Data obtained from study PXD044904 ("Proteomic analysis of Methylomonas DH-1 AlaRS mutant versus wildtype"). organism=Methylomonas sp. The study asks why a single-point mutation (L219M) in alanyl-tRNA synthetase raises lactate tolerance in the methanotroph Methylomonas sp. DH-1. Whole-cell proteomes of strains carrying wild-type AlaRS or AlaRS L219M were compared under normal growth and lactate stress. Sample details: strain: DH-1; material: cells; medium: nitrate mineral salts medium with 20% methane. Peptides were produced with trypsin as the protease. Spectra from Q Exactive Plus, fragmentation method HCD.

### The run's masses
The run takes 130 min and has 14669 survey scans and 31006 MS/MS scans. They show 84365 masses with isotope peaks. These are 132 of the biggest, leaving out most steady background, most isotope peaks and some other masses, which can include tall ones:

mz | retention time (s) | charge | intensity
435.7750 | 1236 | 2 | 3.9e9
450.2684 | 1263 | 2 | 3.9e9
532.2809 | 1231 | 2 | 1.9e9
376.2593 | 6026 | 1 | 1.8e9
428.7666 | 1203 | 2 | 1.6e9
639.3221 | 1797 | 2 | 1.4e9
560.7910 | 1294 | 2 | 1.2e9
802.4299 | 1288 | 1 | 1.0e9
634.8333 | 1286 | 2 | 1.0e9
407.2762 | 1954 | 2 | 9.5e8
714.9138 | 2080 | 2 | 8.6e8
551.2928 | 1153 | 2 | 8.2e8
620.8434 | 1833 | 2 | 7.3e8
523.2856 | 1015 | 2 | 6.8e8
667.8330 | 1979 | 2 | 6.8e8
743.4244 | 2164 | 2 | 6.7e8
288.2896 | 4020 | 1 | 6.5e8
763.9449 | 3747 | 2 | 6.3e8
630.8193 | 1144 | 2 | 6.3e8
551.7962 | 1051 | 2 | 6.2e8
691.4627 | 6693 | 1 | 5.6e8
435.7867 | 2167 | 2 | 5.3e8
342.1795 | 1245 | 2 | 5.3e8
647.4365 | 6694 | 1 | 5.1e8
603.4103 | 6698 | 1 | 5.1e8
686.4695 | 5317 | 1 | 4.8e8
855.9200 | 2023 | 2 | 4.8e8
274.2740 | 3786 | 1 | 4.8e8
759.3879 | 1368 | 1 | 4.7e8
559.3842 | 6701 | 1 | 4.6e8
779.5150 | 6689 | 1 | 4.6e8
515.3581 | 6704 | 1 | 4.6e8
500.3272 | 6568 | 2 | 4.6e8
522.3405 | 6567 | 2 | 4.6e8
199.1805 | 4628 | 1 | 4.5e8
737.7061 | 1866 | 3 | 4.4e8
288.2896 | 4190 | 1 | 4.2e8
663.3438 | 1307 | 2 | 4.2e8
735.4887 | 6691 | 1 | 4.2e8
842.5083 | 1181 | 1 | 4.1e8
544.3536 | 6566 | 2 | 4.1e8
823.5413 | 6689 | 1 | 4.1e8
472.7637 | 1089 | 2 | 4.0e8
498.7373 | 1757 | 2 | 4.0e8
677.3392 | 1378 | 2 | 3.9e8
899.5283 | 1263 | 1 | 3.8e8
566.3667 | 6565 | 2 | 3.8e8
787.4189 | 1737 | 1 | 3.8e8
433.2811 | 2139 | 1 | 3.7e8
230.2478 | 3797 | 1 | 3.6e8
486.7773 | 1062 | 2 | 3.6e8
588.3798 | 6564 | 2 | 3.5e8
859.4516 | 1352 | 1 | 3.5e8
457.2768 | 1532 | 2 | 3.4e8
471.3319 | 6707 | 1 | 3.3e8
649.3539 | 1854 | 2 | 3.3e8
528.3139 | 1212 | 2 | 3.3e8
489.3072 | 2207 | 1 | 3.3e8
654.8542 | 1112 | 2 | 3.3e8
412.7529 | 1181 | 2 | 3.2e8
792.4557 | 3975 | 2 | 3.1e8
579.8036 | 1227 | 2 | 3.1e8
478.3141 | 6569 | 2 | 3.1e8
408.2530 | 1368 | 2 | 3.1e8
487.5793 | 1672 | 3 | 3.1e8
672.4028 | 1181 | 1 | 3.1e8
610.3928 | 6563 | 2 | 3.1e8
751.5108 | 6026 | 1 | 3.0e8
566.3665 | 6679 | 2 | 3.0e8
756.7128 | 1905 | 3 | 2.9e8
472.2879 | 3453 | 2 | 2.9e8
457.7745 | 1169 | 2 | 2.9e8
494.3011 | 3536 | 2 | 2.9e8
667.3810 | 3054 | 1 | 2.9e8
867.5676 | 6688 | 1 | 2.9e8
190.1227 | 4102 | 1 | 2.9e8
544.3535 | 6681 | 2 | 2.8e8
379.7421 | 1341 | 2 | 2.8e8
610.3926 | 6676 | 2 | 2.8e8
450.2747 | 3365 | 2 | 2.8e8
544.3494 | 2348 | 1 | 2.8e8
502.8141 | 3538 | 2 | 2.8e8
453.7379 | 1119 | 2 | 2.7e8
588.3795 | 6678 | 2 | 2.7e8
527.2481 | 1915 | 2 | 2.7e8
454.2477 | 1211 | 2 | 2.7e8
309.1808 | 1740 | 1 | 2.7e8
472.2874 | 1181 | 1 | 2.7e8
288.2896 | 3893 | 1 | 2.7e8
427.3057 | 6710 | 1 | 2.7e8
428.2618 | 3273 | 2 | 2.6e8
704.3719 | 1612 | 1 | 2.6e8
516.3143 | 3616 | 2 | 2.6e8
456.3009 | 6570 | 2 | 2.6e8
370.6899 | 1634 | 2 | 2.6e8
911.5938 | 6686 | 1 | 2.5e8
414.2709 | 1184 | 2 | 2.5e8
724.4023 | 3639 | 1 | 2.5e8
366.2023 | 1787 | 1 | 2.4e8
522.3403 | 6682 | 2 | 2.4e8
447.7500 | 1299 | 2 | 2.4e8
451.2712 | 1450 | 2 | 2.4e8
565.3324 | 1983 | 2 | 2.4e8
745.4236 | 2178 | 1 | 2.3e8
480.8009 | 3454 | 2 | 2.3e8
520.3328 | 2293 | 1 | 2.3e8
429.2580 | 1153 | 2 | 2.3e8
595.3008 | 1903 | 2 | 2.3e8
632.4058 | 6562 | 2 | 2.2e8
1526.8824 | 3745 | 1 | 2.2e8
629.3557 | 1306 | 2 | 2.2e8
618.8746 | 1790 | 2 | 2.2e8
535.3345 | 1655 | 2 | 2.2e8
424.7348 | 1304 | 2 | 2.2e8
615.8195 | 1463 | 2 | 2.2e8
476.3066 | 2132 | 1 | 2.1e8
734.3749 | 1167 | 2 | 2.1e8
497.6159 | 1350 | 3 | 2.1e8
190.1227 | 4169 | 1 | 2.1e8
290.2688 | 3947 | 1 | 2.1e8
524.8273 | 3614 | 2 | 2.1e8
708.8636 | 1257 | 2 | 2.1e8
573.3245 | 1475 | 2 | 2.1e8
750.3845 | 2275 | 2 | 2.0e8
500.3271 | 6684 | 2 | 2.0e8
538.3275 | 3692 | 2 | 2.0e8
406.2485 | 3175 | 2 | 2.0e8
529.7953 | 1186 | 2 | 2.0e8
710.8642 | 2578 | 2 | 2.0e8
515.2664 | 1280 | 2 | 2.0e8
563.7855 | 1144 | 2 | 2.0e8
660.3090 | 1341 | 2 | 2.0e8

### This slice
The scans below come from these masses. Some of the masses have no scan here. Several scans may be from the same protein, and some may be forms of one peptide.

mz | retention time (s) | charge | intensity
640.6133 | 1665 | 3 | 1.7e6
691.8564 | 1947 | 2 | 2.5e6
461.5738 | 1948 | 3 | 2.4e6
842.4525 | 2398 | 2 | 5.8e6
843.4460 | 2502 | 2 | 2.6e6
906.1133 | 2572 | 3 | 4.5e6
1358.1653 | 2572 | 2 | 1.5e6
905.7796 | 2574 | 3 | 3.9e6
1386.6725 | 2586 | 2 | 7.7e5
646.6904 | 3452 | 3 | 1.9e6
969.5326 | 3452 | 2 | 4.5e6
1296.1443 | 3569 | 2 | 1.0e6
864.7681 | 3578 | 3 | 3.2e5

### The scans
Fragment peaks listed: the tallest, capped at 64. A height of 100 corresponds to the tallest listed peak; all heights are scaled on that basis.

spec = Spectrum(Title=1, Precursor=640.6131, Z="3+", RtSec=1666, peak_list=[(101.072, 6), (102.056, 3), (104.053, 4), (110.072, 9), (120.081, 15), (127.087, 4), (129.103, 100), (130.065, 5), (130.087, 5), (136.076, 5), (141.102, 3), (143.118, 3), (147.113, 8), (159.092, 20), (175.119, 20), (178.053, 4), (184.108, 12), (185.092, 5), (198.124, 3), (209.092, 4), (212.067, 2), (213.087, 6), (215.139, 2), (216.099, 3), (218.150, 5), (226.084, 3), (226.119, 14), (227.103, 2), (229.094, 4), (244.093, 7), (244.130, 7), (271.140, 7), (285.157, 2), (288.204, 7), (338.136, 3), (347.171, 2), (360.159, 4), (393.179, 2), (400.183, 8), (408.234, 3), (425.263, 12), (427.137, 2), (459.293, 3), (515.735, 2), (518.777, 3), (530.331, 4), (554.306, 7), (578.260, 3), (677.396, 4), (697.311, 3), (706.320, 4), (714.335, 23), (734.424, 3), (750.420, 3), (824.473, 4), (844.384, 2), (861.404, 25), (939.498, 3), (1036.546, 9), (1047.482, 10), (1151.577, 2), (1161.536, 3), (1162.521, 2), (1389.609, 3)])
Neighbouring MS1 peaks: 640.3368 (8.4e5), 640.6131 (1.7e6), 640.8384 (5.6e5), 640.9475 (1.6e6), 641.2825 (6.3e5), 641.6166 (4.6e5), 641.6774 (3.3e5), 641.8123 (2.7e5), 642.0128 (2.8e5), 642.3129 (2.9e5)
Identified fragments:
* 129.103 = a1
* 861.404 = y6
* 714.335 = y5
* 159.092 = immonium W
* 175.119 = y1
* 120.081 = immonium F
* 425.263 = y3
* 1047.482 = y7
* 110.072 = immonium H
* 400.183 = b3
* 288.204 = y2
* 244.093 = internal NE
* 271.140 = b2
* 554.306 = y4
* 104.053 = immonium M
* 229.094 = internal NN
* 1161.536 = y8
* 102.056 = immonium E
* 216.099 = internal NE-CO
* 226.084 = internal NE-H2O
* 697.311 = y5-NH3
* 408.234 = y3-NH3
* 1389.609 = y10
* 844.384 = y6-NH3
* 515.735 = y7-NH3^2
* 427.137 = internal C[Carbamidomethyl]EH
Proposed sequence: [Carbamidomethyl]-VNEMNNNWFC[Carbamidomethyl]EHIR, 75%
From: Vitamin B12-dependent ribonucleotide reductase (A1356_12790, A0A291IHY7, Methylomonas koyamae), if the peptide is right

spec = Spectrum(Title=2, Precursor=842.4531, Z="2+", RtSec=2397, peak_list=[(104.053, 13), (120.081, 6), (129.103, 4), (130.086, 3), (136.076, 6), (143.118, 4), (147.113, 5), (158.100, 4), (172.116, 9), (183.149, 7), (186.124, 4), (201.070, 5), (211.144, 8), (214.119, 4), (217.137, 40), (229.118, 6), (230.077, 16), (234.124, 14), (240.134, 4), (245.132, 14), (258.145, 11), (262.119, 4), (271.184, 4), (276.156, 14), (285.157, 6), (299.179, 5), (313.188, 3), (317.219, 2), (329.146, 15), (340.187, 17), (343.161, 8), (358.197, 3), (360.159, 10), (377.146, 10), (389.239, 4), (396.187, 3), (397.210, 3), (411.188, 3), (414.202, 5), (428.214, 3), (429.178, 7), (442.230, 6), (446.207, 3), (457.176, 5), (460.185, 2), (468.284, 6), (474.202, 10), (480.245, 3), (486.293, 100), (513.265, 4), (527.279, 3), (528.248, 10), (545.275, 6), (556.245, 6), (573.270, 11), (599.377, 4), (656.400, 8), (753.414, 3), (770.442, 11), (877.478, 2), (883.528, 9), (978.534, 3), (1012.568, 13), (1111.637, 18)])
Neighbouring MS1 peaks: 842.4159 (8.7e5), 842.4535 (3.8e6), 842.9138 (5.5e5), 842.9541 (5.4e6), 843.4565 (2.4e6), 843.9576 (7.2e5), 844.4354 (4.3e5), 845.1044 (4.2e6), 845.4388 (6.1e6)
Identified fragments:
* 486.293 = y4
* 217.137 = a2
* 1111.637 = y10
* 340.187 = internal PLE
* 230.077 = internal DN
* 329.146 = internal DNV
* 276.156 = y2
* 245.132 = b2
* 104.053 = immonium M
* 1012.568 = y9
* 770.442 = y7
* 573.270 = b5
* 258.145 = y2-H2O
* 474.202 = b4
* 360.159 = b3
* 883.528 = y8
* 343.161 = internal LDN
* 211.144 = internal LP
* 656.400 = y6
* 183.149 = internal LP-CO
* 442.230 = internal LDNV
* 545.275 = a5
* 556.245 = b5-NH3
* 285.157 = internal ING
* 229.118 = internal LD
* 468.284 = y4-H2O
* 147.113 = y1
* 414.202 = internal EING
* 457.176 = b4-NH3
* 186.124 = internal NV-CO
* 129.103 = y1-H2O
* 389.239 = y3
* 214.119 = internal NV
* 599.377 = y5
* 446.207 = a4
* 130.086 = y1-NH3
* 753.414 = y7-NH3
* 428.214 = internal DNVV
* 313.188 = internal NVV
Proposed sequence: MLDNVVEINGLPLEK, 99%
From: Vitamin B12-dependent ribonucleotide reductase (A1356_12790, A0A291IHY7, Methylomonas koyamae)

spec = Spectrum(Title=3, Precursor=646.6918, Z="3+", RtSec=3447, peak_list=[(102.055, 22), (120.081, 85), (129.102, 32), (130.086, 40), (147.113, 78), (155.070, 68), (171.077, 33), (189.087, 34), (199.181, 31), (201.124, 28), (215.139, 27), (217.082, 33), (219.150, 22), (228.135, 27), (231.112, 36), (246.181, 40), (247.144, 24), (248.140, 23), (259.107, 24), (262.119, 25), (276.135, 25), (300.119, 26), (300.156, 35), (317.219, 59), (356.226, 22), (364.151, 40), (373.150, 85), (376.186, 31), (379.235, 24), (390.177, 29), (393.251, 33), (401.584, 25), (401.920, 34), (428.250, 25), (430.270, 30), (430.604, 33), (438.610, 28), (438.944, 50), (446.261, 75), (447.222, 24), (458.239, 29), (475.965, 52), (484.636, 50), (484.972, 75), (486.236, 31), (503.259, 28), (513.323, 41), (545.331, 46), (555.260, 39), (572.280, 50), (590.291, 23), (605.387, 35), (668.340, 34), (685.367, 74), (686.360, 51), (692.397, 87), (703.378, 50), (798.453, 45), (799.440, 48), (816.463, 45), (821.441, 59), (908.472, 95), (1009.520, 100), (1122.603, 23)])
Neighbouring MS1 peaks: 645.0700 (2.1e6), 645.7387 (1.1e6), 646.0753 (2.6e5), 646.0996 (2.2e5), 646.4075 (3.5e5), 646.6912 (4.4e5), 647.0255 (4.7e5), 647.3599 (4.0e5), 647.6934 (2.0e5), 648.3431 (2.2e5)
Identified fragments:
* 1009.520 = y9
* 908.472 = y8
* 692.397 = y6
* 373.150 = b3-NH3
* 120.081 = immonium F
* 147.113 = y1
* 446.261 = y4
* 685.367 = b6-H2O
* 317.219 = y3
* 821.441 = y7
* 703.378 = b6
* 572.280 = b5-H2O
* 799.440 = b7-NH3
* 545.331 = y5
* 816.463 = b7
* 798.453 = b7-H2O
* 130.086 = y1-NH3
* 364.151 = internal SEF
* 246.181 = y2
* 300.156 = internal VEA
* 189.087 = internal TS
* 171.077 = internal TS-H2O
* 217.082 = internal SE
* 129.102 = y1-H2O
* 376.186 = internal EFV
* 486.236 = b4-NH3
* 390.177 = b3
* 503.259 = b4
* 201.124 = internal LS
* 228.135 = internal NL
* 215.139 = internal IT
* 428.250 = y4-H2O
* 262.119 = internal FN
* 276.135 = b2
* 447.222 = internal FVEA
* 247.144 = internal FV
* 259.107 = b2-NH3
* 248.140 = a2
* 1122.603 = y10
* 590.291 = b5
* 102.055 = immonium E
* 219.150 = internal FV-CO
Proposed sequence: QFNLSLLITSEFVEAVK, 99%
From: Vitamin B12-dependent ribonucleotide reductase (A1356_12790, A0A291IHY7, Methylomonas koyamae)

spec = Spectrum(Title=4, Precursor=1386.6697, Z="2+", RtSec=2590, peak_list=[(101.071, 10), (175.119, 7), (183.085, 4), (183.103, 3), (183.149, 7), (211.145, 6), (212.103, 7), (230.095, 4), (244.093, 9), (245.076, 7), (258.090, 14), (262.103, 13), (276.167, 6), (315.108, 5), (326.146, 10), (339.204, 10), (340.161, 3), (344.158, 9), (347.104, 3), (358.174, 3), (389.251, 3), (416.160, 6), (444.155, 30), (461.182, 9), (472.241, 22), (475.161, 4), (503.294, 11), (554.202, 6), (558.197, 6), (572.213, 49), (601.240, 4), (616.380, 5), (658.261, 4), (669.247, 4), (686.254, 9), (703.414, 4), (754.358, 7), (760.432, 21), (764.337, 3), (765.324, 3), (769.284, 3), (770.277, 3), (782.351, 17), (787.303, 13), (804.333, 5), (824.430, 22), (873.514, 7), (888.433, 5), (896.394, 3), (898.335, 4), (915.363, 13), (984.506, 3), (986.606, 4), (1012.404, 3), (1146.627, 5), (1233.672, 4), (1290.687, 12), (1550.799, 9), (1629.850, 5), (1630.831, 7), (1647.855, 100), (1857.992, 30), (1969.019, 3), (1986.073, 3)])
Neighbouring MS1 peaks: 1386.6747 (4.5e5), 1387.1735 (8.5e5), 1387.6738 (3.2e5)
Identified fragments:
* 1647.855 = y15
* 572.213 = internal PC[Carbamidomethyl]GEQ
* 444.155 = internal PC[Carbamidomethyl]GE
* 1857.992 = y17
* 824.430 = y15^2
* 760.432 = y7
* 258.090 = internal PC[Carbamidomethyl]
* 787.303 = b7
* 915.363 = b8
* 1290.687 = y12
* 503.294 = y4
* 326.146 = b3-H2O
* 101.071 = a1
* 339.204 = internal QPL
* 1550.799 = y14
* 344.158 = b3
* 1630.831 = y15-NH3
* 183.149 = internal PL-CO
* 175.119 = y1
* 873.514 = y8
* 212.103 = b2-H2O
* 276.167 = y2
* 211.145 = internal PL
* 1146.627 = y10
* 1629.850 = y15-H2O
* 616.380 = y5
* 230.095 = internal PC[Carbamidomethyl]-CO
* 658.261 = b6
* 898.335 = b8-NH3
* 703.414 = y6
* 601.240 = b5
* 986.606 = y9
* 1233.672 = y11
* 475.161 = internal C[Carbamidomethyl]GEQ
* 770.277 = b7-NH3
* 769.284 = b7-H2O
* 347.104 = internal C[Carbamidomethyl]GE
* 358.174 = internal PPY
* 389.251 = y3
* 1986.073 = y18
* 1969.019 = y18-NH3
* 1012.404 = b9
Proposed sequence: [Carbamidomethyl]-ATNPC[Carbamidomethyl]GEQPLPPYGSC[Carbamidomethyl]LLGSINLTR, 75%
From: Vitamin B12-dependent ribonucleotide reductase (A1356_12790, A0A291IHY7, Methylomonas koyamae), if the peptide is right

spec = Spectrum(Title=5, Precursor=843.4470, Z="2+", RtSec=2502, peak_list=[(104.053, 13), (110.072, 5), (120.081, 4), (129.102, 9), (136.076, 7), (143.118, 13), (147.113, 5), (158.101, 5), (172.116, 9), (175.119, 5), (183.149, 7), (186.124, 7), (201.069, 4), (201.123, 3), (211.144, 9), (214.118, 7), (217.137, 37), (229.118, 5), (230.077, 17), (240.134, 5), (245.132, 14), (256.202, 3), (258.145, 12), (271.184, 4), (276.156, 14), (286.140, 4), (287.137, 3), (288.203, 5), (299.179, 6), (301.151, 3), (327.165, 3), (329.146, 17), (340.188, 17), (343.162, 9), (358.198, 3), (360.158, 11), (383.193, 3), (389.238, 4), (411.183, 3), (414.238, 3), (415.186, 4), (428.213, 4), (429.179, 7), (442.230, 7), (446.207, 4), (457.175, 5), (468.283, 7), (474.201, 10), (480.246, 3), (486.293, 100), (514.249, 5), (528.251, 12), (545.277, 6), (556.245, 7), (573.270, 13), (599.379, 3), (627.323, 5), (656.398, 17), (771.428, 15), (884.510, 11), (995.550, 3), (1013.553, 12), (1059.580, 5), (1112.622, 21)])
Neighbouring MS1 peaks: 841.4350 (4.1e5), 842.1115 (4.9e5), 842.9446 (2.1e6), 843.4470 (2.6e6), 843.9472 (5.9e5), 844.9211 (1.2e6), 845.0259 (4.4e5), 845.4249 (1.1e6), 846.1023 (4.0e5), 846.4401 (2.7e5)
Identified fragments:
* 486.293 = y4
* 217.137 = a2
* 1112.622 = y10
* 656.398 = y6
* 329.146 = internal DNV
* 340.188 = internal PLE
* 230.077 = internal DN
* 771.428 = y7
* 245.132 = b2
* 276.156 = y2
* 104.053 = immonium M
* 573.270 = b5
* 1013.553 = y9
* 258.145 = y2-H2O
* 884.510 = y8
* 360.158 = b3
* 474.201 = b4
* 211.144 = internal LP
* 129.102 = y1-H2O
* 343.162 = internal LDN
* 183.149 = internal LP-CO
* 556.245 = b5-NH3
* 468.283 = y4-H2O
* 214.118 = internal NV
* 442.230 = internal LDNV
* 186.124 = internal NV-CO
* 545.277 = a5
* 229.118 = internal LD
* 147.113 = y1
* 457.175 = b4-NH3
* 389.238 = y3
* 415.186 = internal EIN[Deamidated]G
* 446.207 = a4
* 286.140 = internal IN[Deamidated]G
* 428.213 = internal DNVV
* 201.123 = internal LD-CO
* 383.193 = internal N[Deamidated]GLP
* 599.379 = y5
* 995.550 = y9-H2O
Proposed sequence: MLDNVVEIN[Deamidated]GLPLEK with an M+1 precursor, 90%
From: Vitamin B12-dependent ribonucleotide reductase (A1356_12790, A0A291IHY7, Methylomonas koyamae)

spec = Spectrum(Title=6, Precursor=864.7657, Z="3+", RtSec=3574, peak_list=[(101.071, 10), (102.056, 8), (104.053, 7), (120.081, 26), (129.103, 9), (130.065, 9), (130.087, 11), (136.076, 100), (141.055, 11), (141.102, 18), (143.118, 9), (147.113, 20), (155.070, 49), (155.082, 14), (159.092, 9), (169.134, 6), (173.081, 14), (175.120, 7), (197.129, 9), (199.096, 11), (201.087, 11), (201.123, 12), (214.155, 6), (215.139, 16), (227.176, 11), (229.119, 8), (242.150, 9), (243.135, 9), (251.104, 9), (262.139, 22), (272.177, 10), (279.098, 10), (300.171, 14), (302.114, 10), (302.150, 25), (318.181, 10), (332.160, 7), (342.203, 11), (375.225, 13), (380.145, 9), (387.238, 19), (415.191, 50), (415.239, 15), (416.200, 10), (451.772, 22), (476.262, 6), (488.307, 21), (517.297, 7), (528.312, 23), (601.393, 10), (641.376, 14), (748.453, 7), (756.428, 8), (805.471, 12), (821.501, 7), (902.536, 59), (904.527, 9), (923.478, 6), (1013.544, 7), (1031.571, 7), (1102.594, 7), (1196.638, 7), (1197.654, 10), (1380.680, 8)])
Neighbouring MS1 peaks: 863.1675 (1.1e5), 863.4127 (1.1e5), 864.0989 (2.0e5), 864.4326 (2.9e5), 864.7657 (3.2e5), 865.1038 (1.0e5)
Identified fragments:
* 136.076 = immonium Y
* 902.536 = y8
* 415.191 = b3
* 120.081 = immonium F
* 302.150 = internal PGF
* 451.772 = y8^2
* 262.139 = y2
* 488.307 = y4
* 147.113 = y1
* 300.171 = b2
* 641.376 = b5
* 155.082 = internal PG
* 375.225 = y3
* 805.471 = y7
* 201.123 = internal DI-CO
* 130.087 = y1-NH3
* 201.087 = internal AE
* 342.203 = internal DII
* 227.176 = internal II
* 302.114 = internal WD
* 279.098 = internal YD
* 601.393 = y5
* 272.177 = a2
* 318.181 = internal GFI
* 129.103 = y1-H2O
* 251.104 = internal YD-CO
* 159.092 = immonium W
* 380.145 = internal TYD
* 102.056 = immonium E
* 229.119 = internal DI
* 1380.680 = y12
* 1031.571 = y9
* 748.453 = y6
* 104.053 = immonium M
* 1102.594 = y10
Proposed sequence: LWDIIMSSTYDYAEPGFILIDK with an M+2 precursor, 99%
From: Vitamin B12-dependent ribonucleotide reductase (A1356_12790, A0A291IHY7, Methylomonas koyamae)

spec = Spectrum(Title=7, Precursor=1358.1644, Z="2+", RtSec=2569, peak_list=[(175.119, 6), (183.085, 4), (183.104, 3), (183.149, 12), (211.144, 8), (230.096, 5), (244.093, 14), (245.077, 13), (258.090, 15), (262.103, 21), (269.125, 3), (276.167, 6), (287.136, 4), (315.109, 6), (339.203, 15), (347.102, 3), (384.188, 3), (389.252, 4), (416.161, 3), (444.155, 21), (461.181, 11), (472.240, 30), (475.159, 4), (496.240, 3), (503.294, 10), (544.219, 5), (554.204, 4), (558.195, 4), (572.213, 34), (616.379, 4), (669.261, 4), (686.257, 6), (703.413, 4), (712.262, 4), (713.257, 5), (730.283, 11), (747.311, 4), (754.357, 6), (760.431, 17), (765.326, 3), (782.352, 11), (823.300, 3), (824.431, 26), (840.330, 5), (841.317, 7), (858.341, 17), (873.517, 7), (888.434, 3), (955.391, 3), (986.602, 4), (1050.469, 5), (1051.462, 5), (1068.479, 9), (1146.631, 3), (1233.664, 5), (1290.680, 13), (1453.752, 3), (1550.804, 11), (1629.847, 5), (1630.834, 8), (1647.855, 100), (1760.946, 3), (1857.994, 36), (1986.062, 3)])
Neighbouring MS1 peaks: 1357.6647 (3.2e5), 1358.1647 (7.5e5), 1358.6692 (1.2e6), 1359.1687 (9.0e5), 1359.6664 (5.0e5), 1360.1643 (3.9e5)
Identified fragments:
* 1647.855 = y15
* 1857.994 = y17
* 572.213 = internal PC[Carbamidomethyl]GEQ
* 824.431 = y15^2
* 444.155 = internal PC[Carbamidomethyl]GE
* 760.431 = y7
* 858.341 = b8
* 339.203 = internal QPL
* 258.090 = internal PC[Carbamidomethyl]
* 1290.680 = y12
* 183.149 = internal PL-CO
* 1550.804 = y14
* 730.283 = b7
* 503.294 = y4
* 1068.479 = b10
* 211.144 = internal PL
* 1630.834 = y15-NH3
* 873.517 = y8
* 841.317 = b8-NH3
* 175.119 = y1
* 276.167 = y2
* 840.330 = b8-H2O
* 1233.664 = y11
* 230.096 = internal PC[Carbamidomethyl]-CO
* 713.257 = b7-NH3
* 1051.462 = b10-NH3
* 1629.847 = y15-H2O
* 1050.469 = b10-H2O
* 544.219 = b5
* 703.413 = y6
* 287.136 = b3
* 986.602 = y9
* 616.379 = y5
* 389.252 = y3
* 475.159 = internal C[Carbamidomethyl]GEQ
* 1760.946 = y16
* 1986.062 = y18
* 347.102 = internal C[Carbamidomethyl]GE
* 269.125 = b3-H2O
* 1146.631 = y10
* 1453.752 = y13
* 384.188 = b4
* 955.391 = b9
Proposed sequence: ATNPC[Carbamidomethyl]GEQPLPPYGSC[Carbamidomethyl]LLGSINLTR, 99%
From: Vitamin B12-dependent ribonucleotide reductase (A1356_12790, A0A291IHY7, Methylomonas koyamae)

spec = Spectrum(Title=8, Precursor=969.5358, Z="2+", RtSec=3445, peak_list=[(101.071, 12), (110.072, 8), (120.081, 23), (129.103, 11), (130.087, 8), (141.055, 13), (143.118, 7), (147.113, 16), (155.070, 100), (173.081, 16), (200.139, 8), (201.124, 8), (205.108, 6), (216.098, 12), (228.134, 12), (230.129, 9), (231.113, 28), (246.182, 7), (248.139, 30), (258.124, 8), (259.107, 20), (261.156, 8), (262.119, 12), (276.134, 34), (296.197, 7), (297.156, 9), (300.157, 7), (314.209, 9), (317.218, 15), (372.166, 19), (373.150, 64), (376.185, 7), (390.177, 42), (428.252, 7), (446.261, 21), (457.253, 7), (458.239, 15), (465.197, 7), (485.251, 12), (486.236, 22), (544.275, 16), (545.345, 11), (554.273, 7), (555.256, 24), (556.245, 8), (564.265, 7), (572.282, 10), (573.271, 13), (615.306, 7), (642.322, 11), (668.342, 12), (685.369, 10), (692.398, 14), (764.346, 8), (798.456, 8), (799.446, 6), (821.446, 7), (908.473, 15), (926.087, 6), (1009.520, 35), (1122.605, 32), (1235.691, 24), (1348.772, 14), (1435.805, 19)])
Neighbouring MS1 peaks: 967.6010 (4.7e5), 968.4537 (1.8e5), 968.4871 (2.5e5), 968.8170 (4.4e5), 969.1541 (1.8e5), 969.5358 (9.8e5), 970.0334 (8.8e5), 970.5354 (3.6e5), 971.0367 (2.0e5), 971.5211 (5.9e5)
Same neutral mass as scan 3, in a different charge state and at about the same time. Recurring here: that scan's y2, y3, y4, y6, y7, y8, y9 and y10.
Identified fragments:
* 373.150 = b3-NH3
* 390.177 = b3
* 1009.520 = y9
* 276.134 = b2
* 1122.605 = y10
* 248.139 = a2
* 1235.691 = y11
* 120.081 = immonium F
* 486.236 = b4-NH3
* 446.261 = y4
* 259.107 = b2-NH3
* 372.166 = b3-H2O
* 1435.805 = y13
* 147.113 = y1
* 908.473 = y8
* 317.218 = y3
* 1348.772 = y12
* 692.398 = y6
* 573.271 = b5-NH3
* 101.071 = a1
* 485.251 = b4-H2O
* 228.134 = internal NL
* 262.119 = internal FN
* 129.103 = y1-H2O
* 685.369 = b6-H2O
* 572.282 = b5-H2O
* 314.209 = internal LSL
* 258.124 = b2-H2O
* 200.139 = internal NL-CO
* 201.124 = internal LS
* 798.456 = b7-H2O
* 130.087 = y1-NH3
* 246.182 = y2
* 296.197 = internal LSL-H2O
* 465.197 = internal TSEF
* 376.185 = internal EFV
* 428.252 = y4-H2O
* 821.446 = y7
* 300.157 = internal VEA
Proposed sequence: QFNLSLLITSEFVEAVK, 99%
From: Vitamin B12-dependent ribonucleotide reductase (A1356_12790, A0A291IHY7, Methylomonas koyamae)

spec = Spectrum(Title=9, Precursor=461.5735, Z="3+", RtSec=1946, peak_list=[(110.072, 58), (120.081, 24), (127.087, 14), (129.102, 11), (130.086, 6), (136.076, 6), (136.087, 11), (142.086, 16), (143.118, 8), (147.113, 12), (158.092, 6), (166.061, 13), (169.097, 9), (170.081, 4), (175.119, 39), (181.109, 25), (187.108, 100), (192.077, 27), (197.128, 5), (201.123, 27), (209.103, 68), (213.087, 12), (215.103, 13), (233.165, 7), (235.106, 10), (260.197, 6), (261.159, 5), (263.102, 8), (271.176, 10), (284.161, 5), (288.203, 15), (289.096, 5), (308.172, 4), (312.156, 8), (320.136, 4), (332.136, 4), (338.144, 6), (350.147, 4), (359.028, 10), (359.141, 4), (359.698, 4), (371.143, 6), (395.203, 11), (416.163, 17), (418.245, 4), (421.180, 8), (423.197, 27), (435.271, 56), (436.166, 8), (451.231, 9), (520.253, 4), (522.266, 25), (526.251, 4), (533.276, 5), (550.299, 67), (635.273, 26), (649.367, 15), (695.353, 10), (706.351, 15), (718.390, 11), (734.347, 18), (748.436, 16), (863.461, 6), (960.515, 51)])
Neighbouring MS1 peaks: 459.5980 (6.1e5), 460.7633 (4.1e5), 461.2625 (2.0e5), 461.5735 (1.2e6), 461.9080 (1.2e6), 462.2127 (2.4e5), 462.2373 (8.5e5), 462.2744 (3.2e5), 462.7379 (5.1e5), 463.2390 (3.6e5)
Identified fragments:
* 187.108 = a2
* 209.103 = internal AH
* 550.299 = y4
* 110.072 = immonium H
* 435.271 = y3
* 960.515 = y8
* 175.119 = y1
* 423.197 = b4
* 635.273 = b6
* 181.109 = internal AH-CO
* 120.081 = immonium F
* 734.347 = b7
* 748.436 = y6
* 706.351 = a7
* 288.203 = y2
* 649.367 = y5
* 215.103 = b2
* 213.087 = internal PD
* 395.203 = a4
* 271.176 = y2-NH3
* 235.106 = internal DF-CO
* 421.180 = internal AHPD
* 263.102 = internal DF
* 312.156 = internal PDV
* 233.165 = internal FI-CO
* 863.461 = y7
* 158.092 = y1-NH3
* 533.276 = y4-NH3
* 261.159 = internal FI
* 526.251 = internal PDVVD
* 350.147 = internal HPD
* 520.253 = b5
* 418.245 = y3-NH3
* 308.172 = internal VAH
Proposed sequence: DVAHPDVVDFIR, 99%
From: Vitamin B12-dependent ribonucleotide reductase (A1356_12790, A0A291IHY7, Methylomonas koyamae)

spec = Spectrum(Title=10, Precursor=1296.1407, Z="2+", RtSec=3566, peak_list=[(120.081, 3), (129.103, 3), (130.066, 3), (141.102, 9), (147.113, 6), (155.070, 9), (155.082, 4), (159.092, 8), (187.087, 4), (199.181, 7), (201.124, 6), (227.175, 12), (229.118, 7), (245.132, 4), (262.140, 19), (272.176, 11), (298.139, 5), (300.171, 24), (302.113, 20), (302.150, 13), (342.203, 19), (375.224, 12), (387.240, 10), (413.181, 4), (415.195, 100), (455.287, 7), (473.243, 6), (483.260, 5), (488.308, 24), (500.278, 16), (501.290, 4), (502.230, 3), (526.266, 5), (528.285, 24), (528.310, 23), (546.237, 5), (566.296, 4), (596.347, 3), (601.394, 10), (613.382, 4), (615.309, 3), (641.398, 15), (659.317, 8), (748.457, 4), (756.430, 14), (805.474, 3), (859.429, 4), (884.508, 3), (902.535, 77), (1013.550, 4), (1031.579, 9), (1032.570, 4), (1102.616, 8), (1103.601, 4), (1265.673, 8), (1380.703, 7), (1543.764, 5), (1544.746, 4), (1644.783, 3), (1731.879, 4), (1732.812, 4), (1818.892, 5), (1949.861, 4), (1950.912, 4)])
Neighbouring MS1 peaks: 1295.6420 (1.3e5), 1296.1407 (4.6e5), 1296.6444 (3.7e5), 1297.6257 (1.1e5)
Identified fragments:
* 415.195 = b3
* 902.535 = y8
* 300.171 = b2
* 528.285 = b4
* 488.308 = y4
* 302.113 = internal WD
* 262.140 = y2
* 342.203 = internal DII
* 641.398 = internal PGFILI
* 302.150 = internal PGF
* 375.224 = y3
* 227.175 = internal II
* 272.176 = a2
* 601.394 = y5
* 1031.579 = y9
* 159.092 = immonium W
* 1265.673 = y11
* 1102.616 = y10
* 455.287 = internal ILID
* 199.181 = internal II-CO
* 1380.703 = y12
* 229.118 = internal DI
* 147.113 = y1
* 201.124 = internal DI-CO
* 473.243 = internal DIIM
* 1543.764 = y13
* 1818.892 = y16
* 298.139 = internal AEP
* 1013.550 = y9-H2O
* 245.132 = internal IM
* 859.429 = b7
* 748.457 = y6
* 155.082 = internal PG
* 120.081 = immonium F
* 805.474 = y7
* 884.508 = y8-H2O
* 129.103 = y1-H2O
Proposed sequence: LWDIIMSSTYDYAEPGFILIDK with an M+1 precursor, 98%
From: Vitamin B12-dependent ribonucleotide reductase (A1356_12790, A0A291IHY7, Methylomonas koyamae)

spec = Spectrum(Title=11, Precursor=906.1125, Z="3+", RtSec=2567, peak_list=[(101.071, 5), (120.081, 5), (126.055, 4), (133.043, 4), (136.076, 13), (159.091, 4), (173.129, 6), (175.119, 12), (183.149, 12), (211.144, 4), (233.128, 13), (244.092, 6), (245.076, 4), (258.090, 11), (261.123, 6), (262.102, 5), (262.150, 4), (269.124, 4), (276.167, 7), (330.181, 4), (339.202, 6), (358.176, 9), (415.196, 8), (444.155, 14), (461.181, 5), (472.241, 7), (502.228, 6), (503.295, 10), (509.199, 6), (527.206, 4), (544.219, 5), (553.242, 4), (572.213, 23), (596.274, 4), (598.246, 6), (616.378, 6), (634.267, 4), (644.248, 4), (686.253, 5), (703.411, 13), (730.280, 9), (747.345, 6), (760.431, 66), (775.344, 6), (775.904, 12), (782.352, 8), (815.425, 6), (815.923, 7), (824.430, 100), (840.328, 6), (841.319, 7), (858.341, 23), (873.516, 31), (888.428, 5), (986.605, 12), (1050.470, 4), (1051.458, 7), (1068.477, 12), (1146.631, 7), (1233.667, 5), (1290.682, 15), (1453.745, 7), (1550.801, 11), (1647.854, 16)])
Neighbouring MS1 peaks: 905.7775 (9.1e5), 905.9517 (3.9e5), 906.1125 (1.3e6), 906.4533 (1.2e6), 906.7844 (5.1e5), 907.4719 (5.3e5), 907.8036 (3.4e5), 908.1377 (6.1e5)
Identified fragments:
* 824.430 = y15^2
* 760.431 = y7
* 873.516 = y8
* 858.341 = b8
* 572.213 = internal PC[Carbamidomethyl]GEQ
* 1647.854 = y15
* 1290.682 = y12
* 444.155 = internal PC[Carbamidomethyl]GE
* 233.128 = internal PY-CO
* 703.411 = y6
* 136.076 = immonium Y
* 183.149 = internal PL-CO
* 175.119 = y1
* 1068.477 = b10
* 986.605 = y9
* 775.904 = y14^2
* 1550.801 = y14
* 258.090 = internal PC[Carbamidomethyl]
* 503.295 = y4
* 358.176 = internal PPY
* 730.280 = b7
* 415.196 = internal PPYG
* 1146.631 = y10
* 1051.458 = b10-NH3
* 1453.745 = y13
* 815.923 = y15-NH3^2
* 276.167 = y2
* 841.319 = b8-NH3
* 339.202 = internal QPL
* 616.378 = y5
* 502.228 = internal PPYGS
* 840.328 = b8-H2O
* 815.425 = y15-H2O^2
* 261.123 = internal PY
* 1233.667 = y11
* 544.219 = b5
* 101.071 = immonium Q
* 1050.470 = b10-H2O
* 211.144 = internal PL
* 133.043 = immonium C(cam)
* 269.124 = b3-H2O
Proposed sequence: ATNPC[Carbamidomethyl]GEQPLPPYGSC[Carbamidomethyl]LLGSINLTR with an M+1 precursor, 99%
From: Vitamin B12-dependent ribonucleotide reductase (A1356_12790, A0A291IHY7, Methylomonas koyamae)

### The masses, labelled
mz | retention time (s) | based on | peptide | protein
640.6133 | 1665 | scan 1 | [Carbamidomethyl]-VNEMNNNWFC[Carbamidomethyl]EHIR (uncertain) | Vitamin B12-dependent ribonucleotide reductase (A0A291IHY7), if the peptide is right
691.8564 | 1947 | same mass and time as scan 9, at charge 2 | DVAHPDVVDFIR | Vitamin B12-dependent ribonucleotide reductase (A0A291IHY7)
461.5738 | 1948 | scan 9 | DVAHPDVVDFIR | Vitamin B12-dependent ribonucleotide reductase (A0A291IHY7)
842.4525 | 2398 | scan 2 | MLDNVVEINGLPLEK | Vitamin B12-dependent ribonucleotide reductase (A0A291IHY7)
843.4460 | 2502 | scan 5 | MLDNVVEIN[Deamidated]GLPLEK with an M+1 precursor | Vitamin B12-dependent ribonucleotide reductase (A0A291IHY7)
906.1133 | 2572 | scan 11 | ATNPC[Carbamidomethyl]GEQPLPPYGSC[Carbamidomethyl]LLGSINLTR with an M+1 precursor | Vitamin B12-dependent ribonucleotide reductase (A0A291IHY7)
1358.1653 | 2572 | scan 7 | ATNPC[Carbamidomethyl]GEQPLPPYGSC[Carbamidomethyl]LLGSINLTR | Vitamin B12-dependent ribonucleotide reductase (A0A291IHY7)
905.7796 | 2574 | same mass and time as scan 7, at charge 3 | ATNPC[Carbamidomethyl]GEQPLPPYGSC[Carbamidomethyl]LLGSINLTR | Vitamin B12-dependent ribonucleotide reductase (A0A291IHY7)
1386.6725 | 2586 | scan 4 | [Carbamidomethyl]-ATNPC[Carbamidomethyl]GEQPLPPYGSC[Carbamidomethyl]LLGSINLTR (uncertain) | Vitamin B12-dependent ribonucleotide reductase (A0A291IHY7), if the peptide is right
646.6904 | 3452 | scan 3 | QFNLSLLITSEFVEAVK | Vitamin B12-dependent ribonucleotide reductase (A0A291IHY7)
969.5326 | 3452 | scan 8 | QFNLSLLITSEFVEAVK | Vitamin B12-dependent ribonucleotide reductase (A0A291IHY7)
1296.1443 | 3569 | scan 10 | LWDIIMSSTYDYAEPGFILIDK with an M+1 precursor | Vitamin B12-dependent ribonucleotide reductase (A0A291IHY7)
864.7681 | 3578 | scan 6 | LWDIIMSSTYDYAEPGFILIDK with an M+2 precursor | Vitamin B12-dependent ribonucleotide reductase (A0A291IHY7)

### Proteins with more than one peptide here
- Scans 2, 3, 5, 6, 7, 8, 9, 10 and 11: 5 peptides of Vitamin B12-dependent ribonucleotide reductase (A1356_12790, A0A291IHY7, Methylomonas koyamae). These scans cover residues 186-197, 207-223, 284-305, 320-344 and 371-385 of its 716 residues. Scans 1 and 4 may belong here too.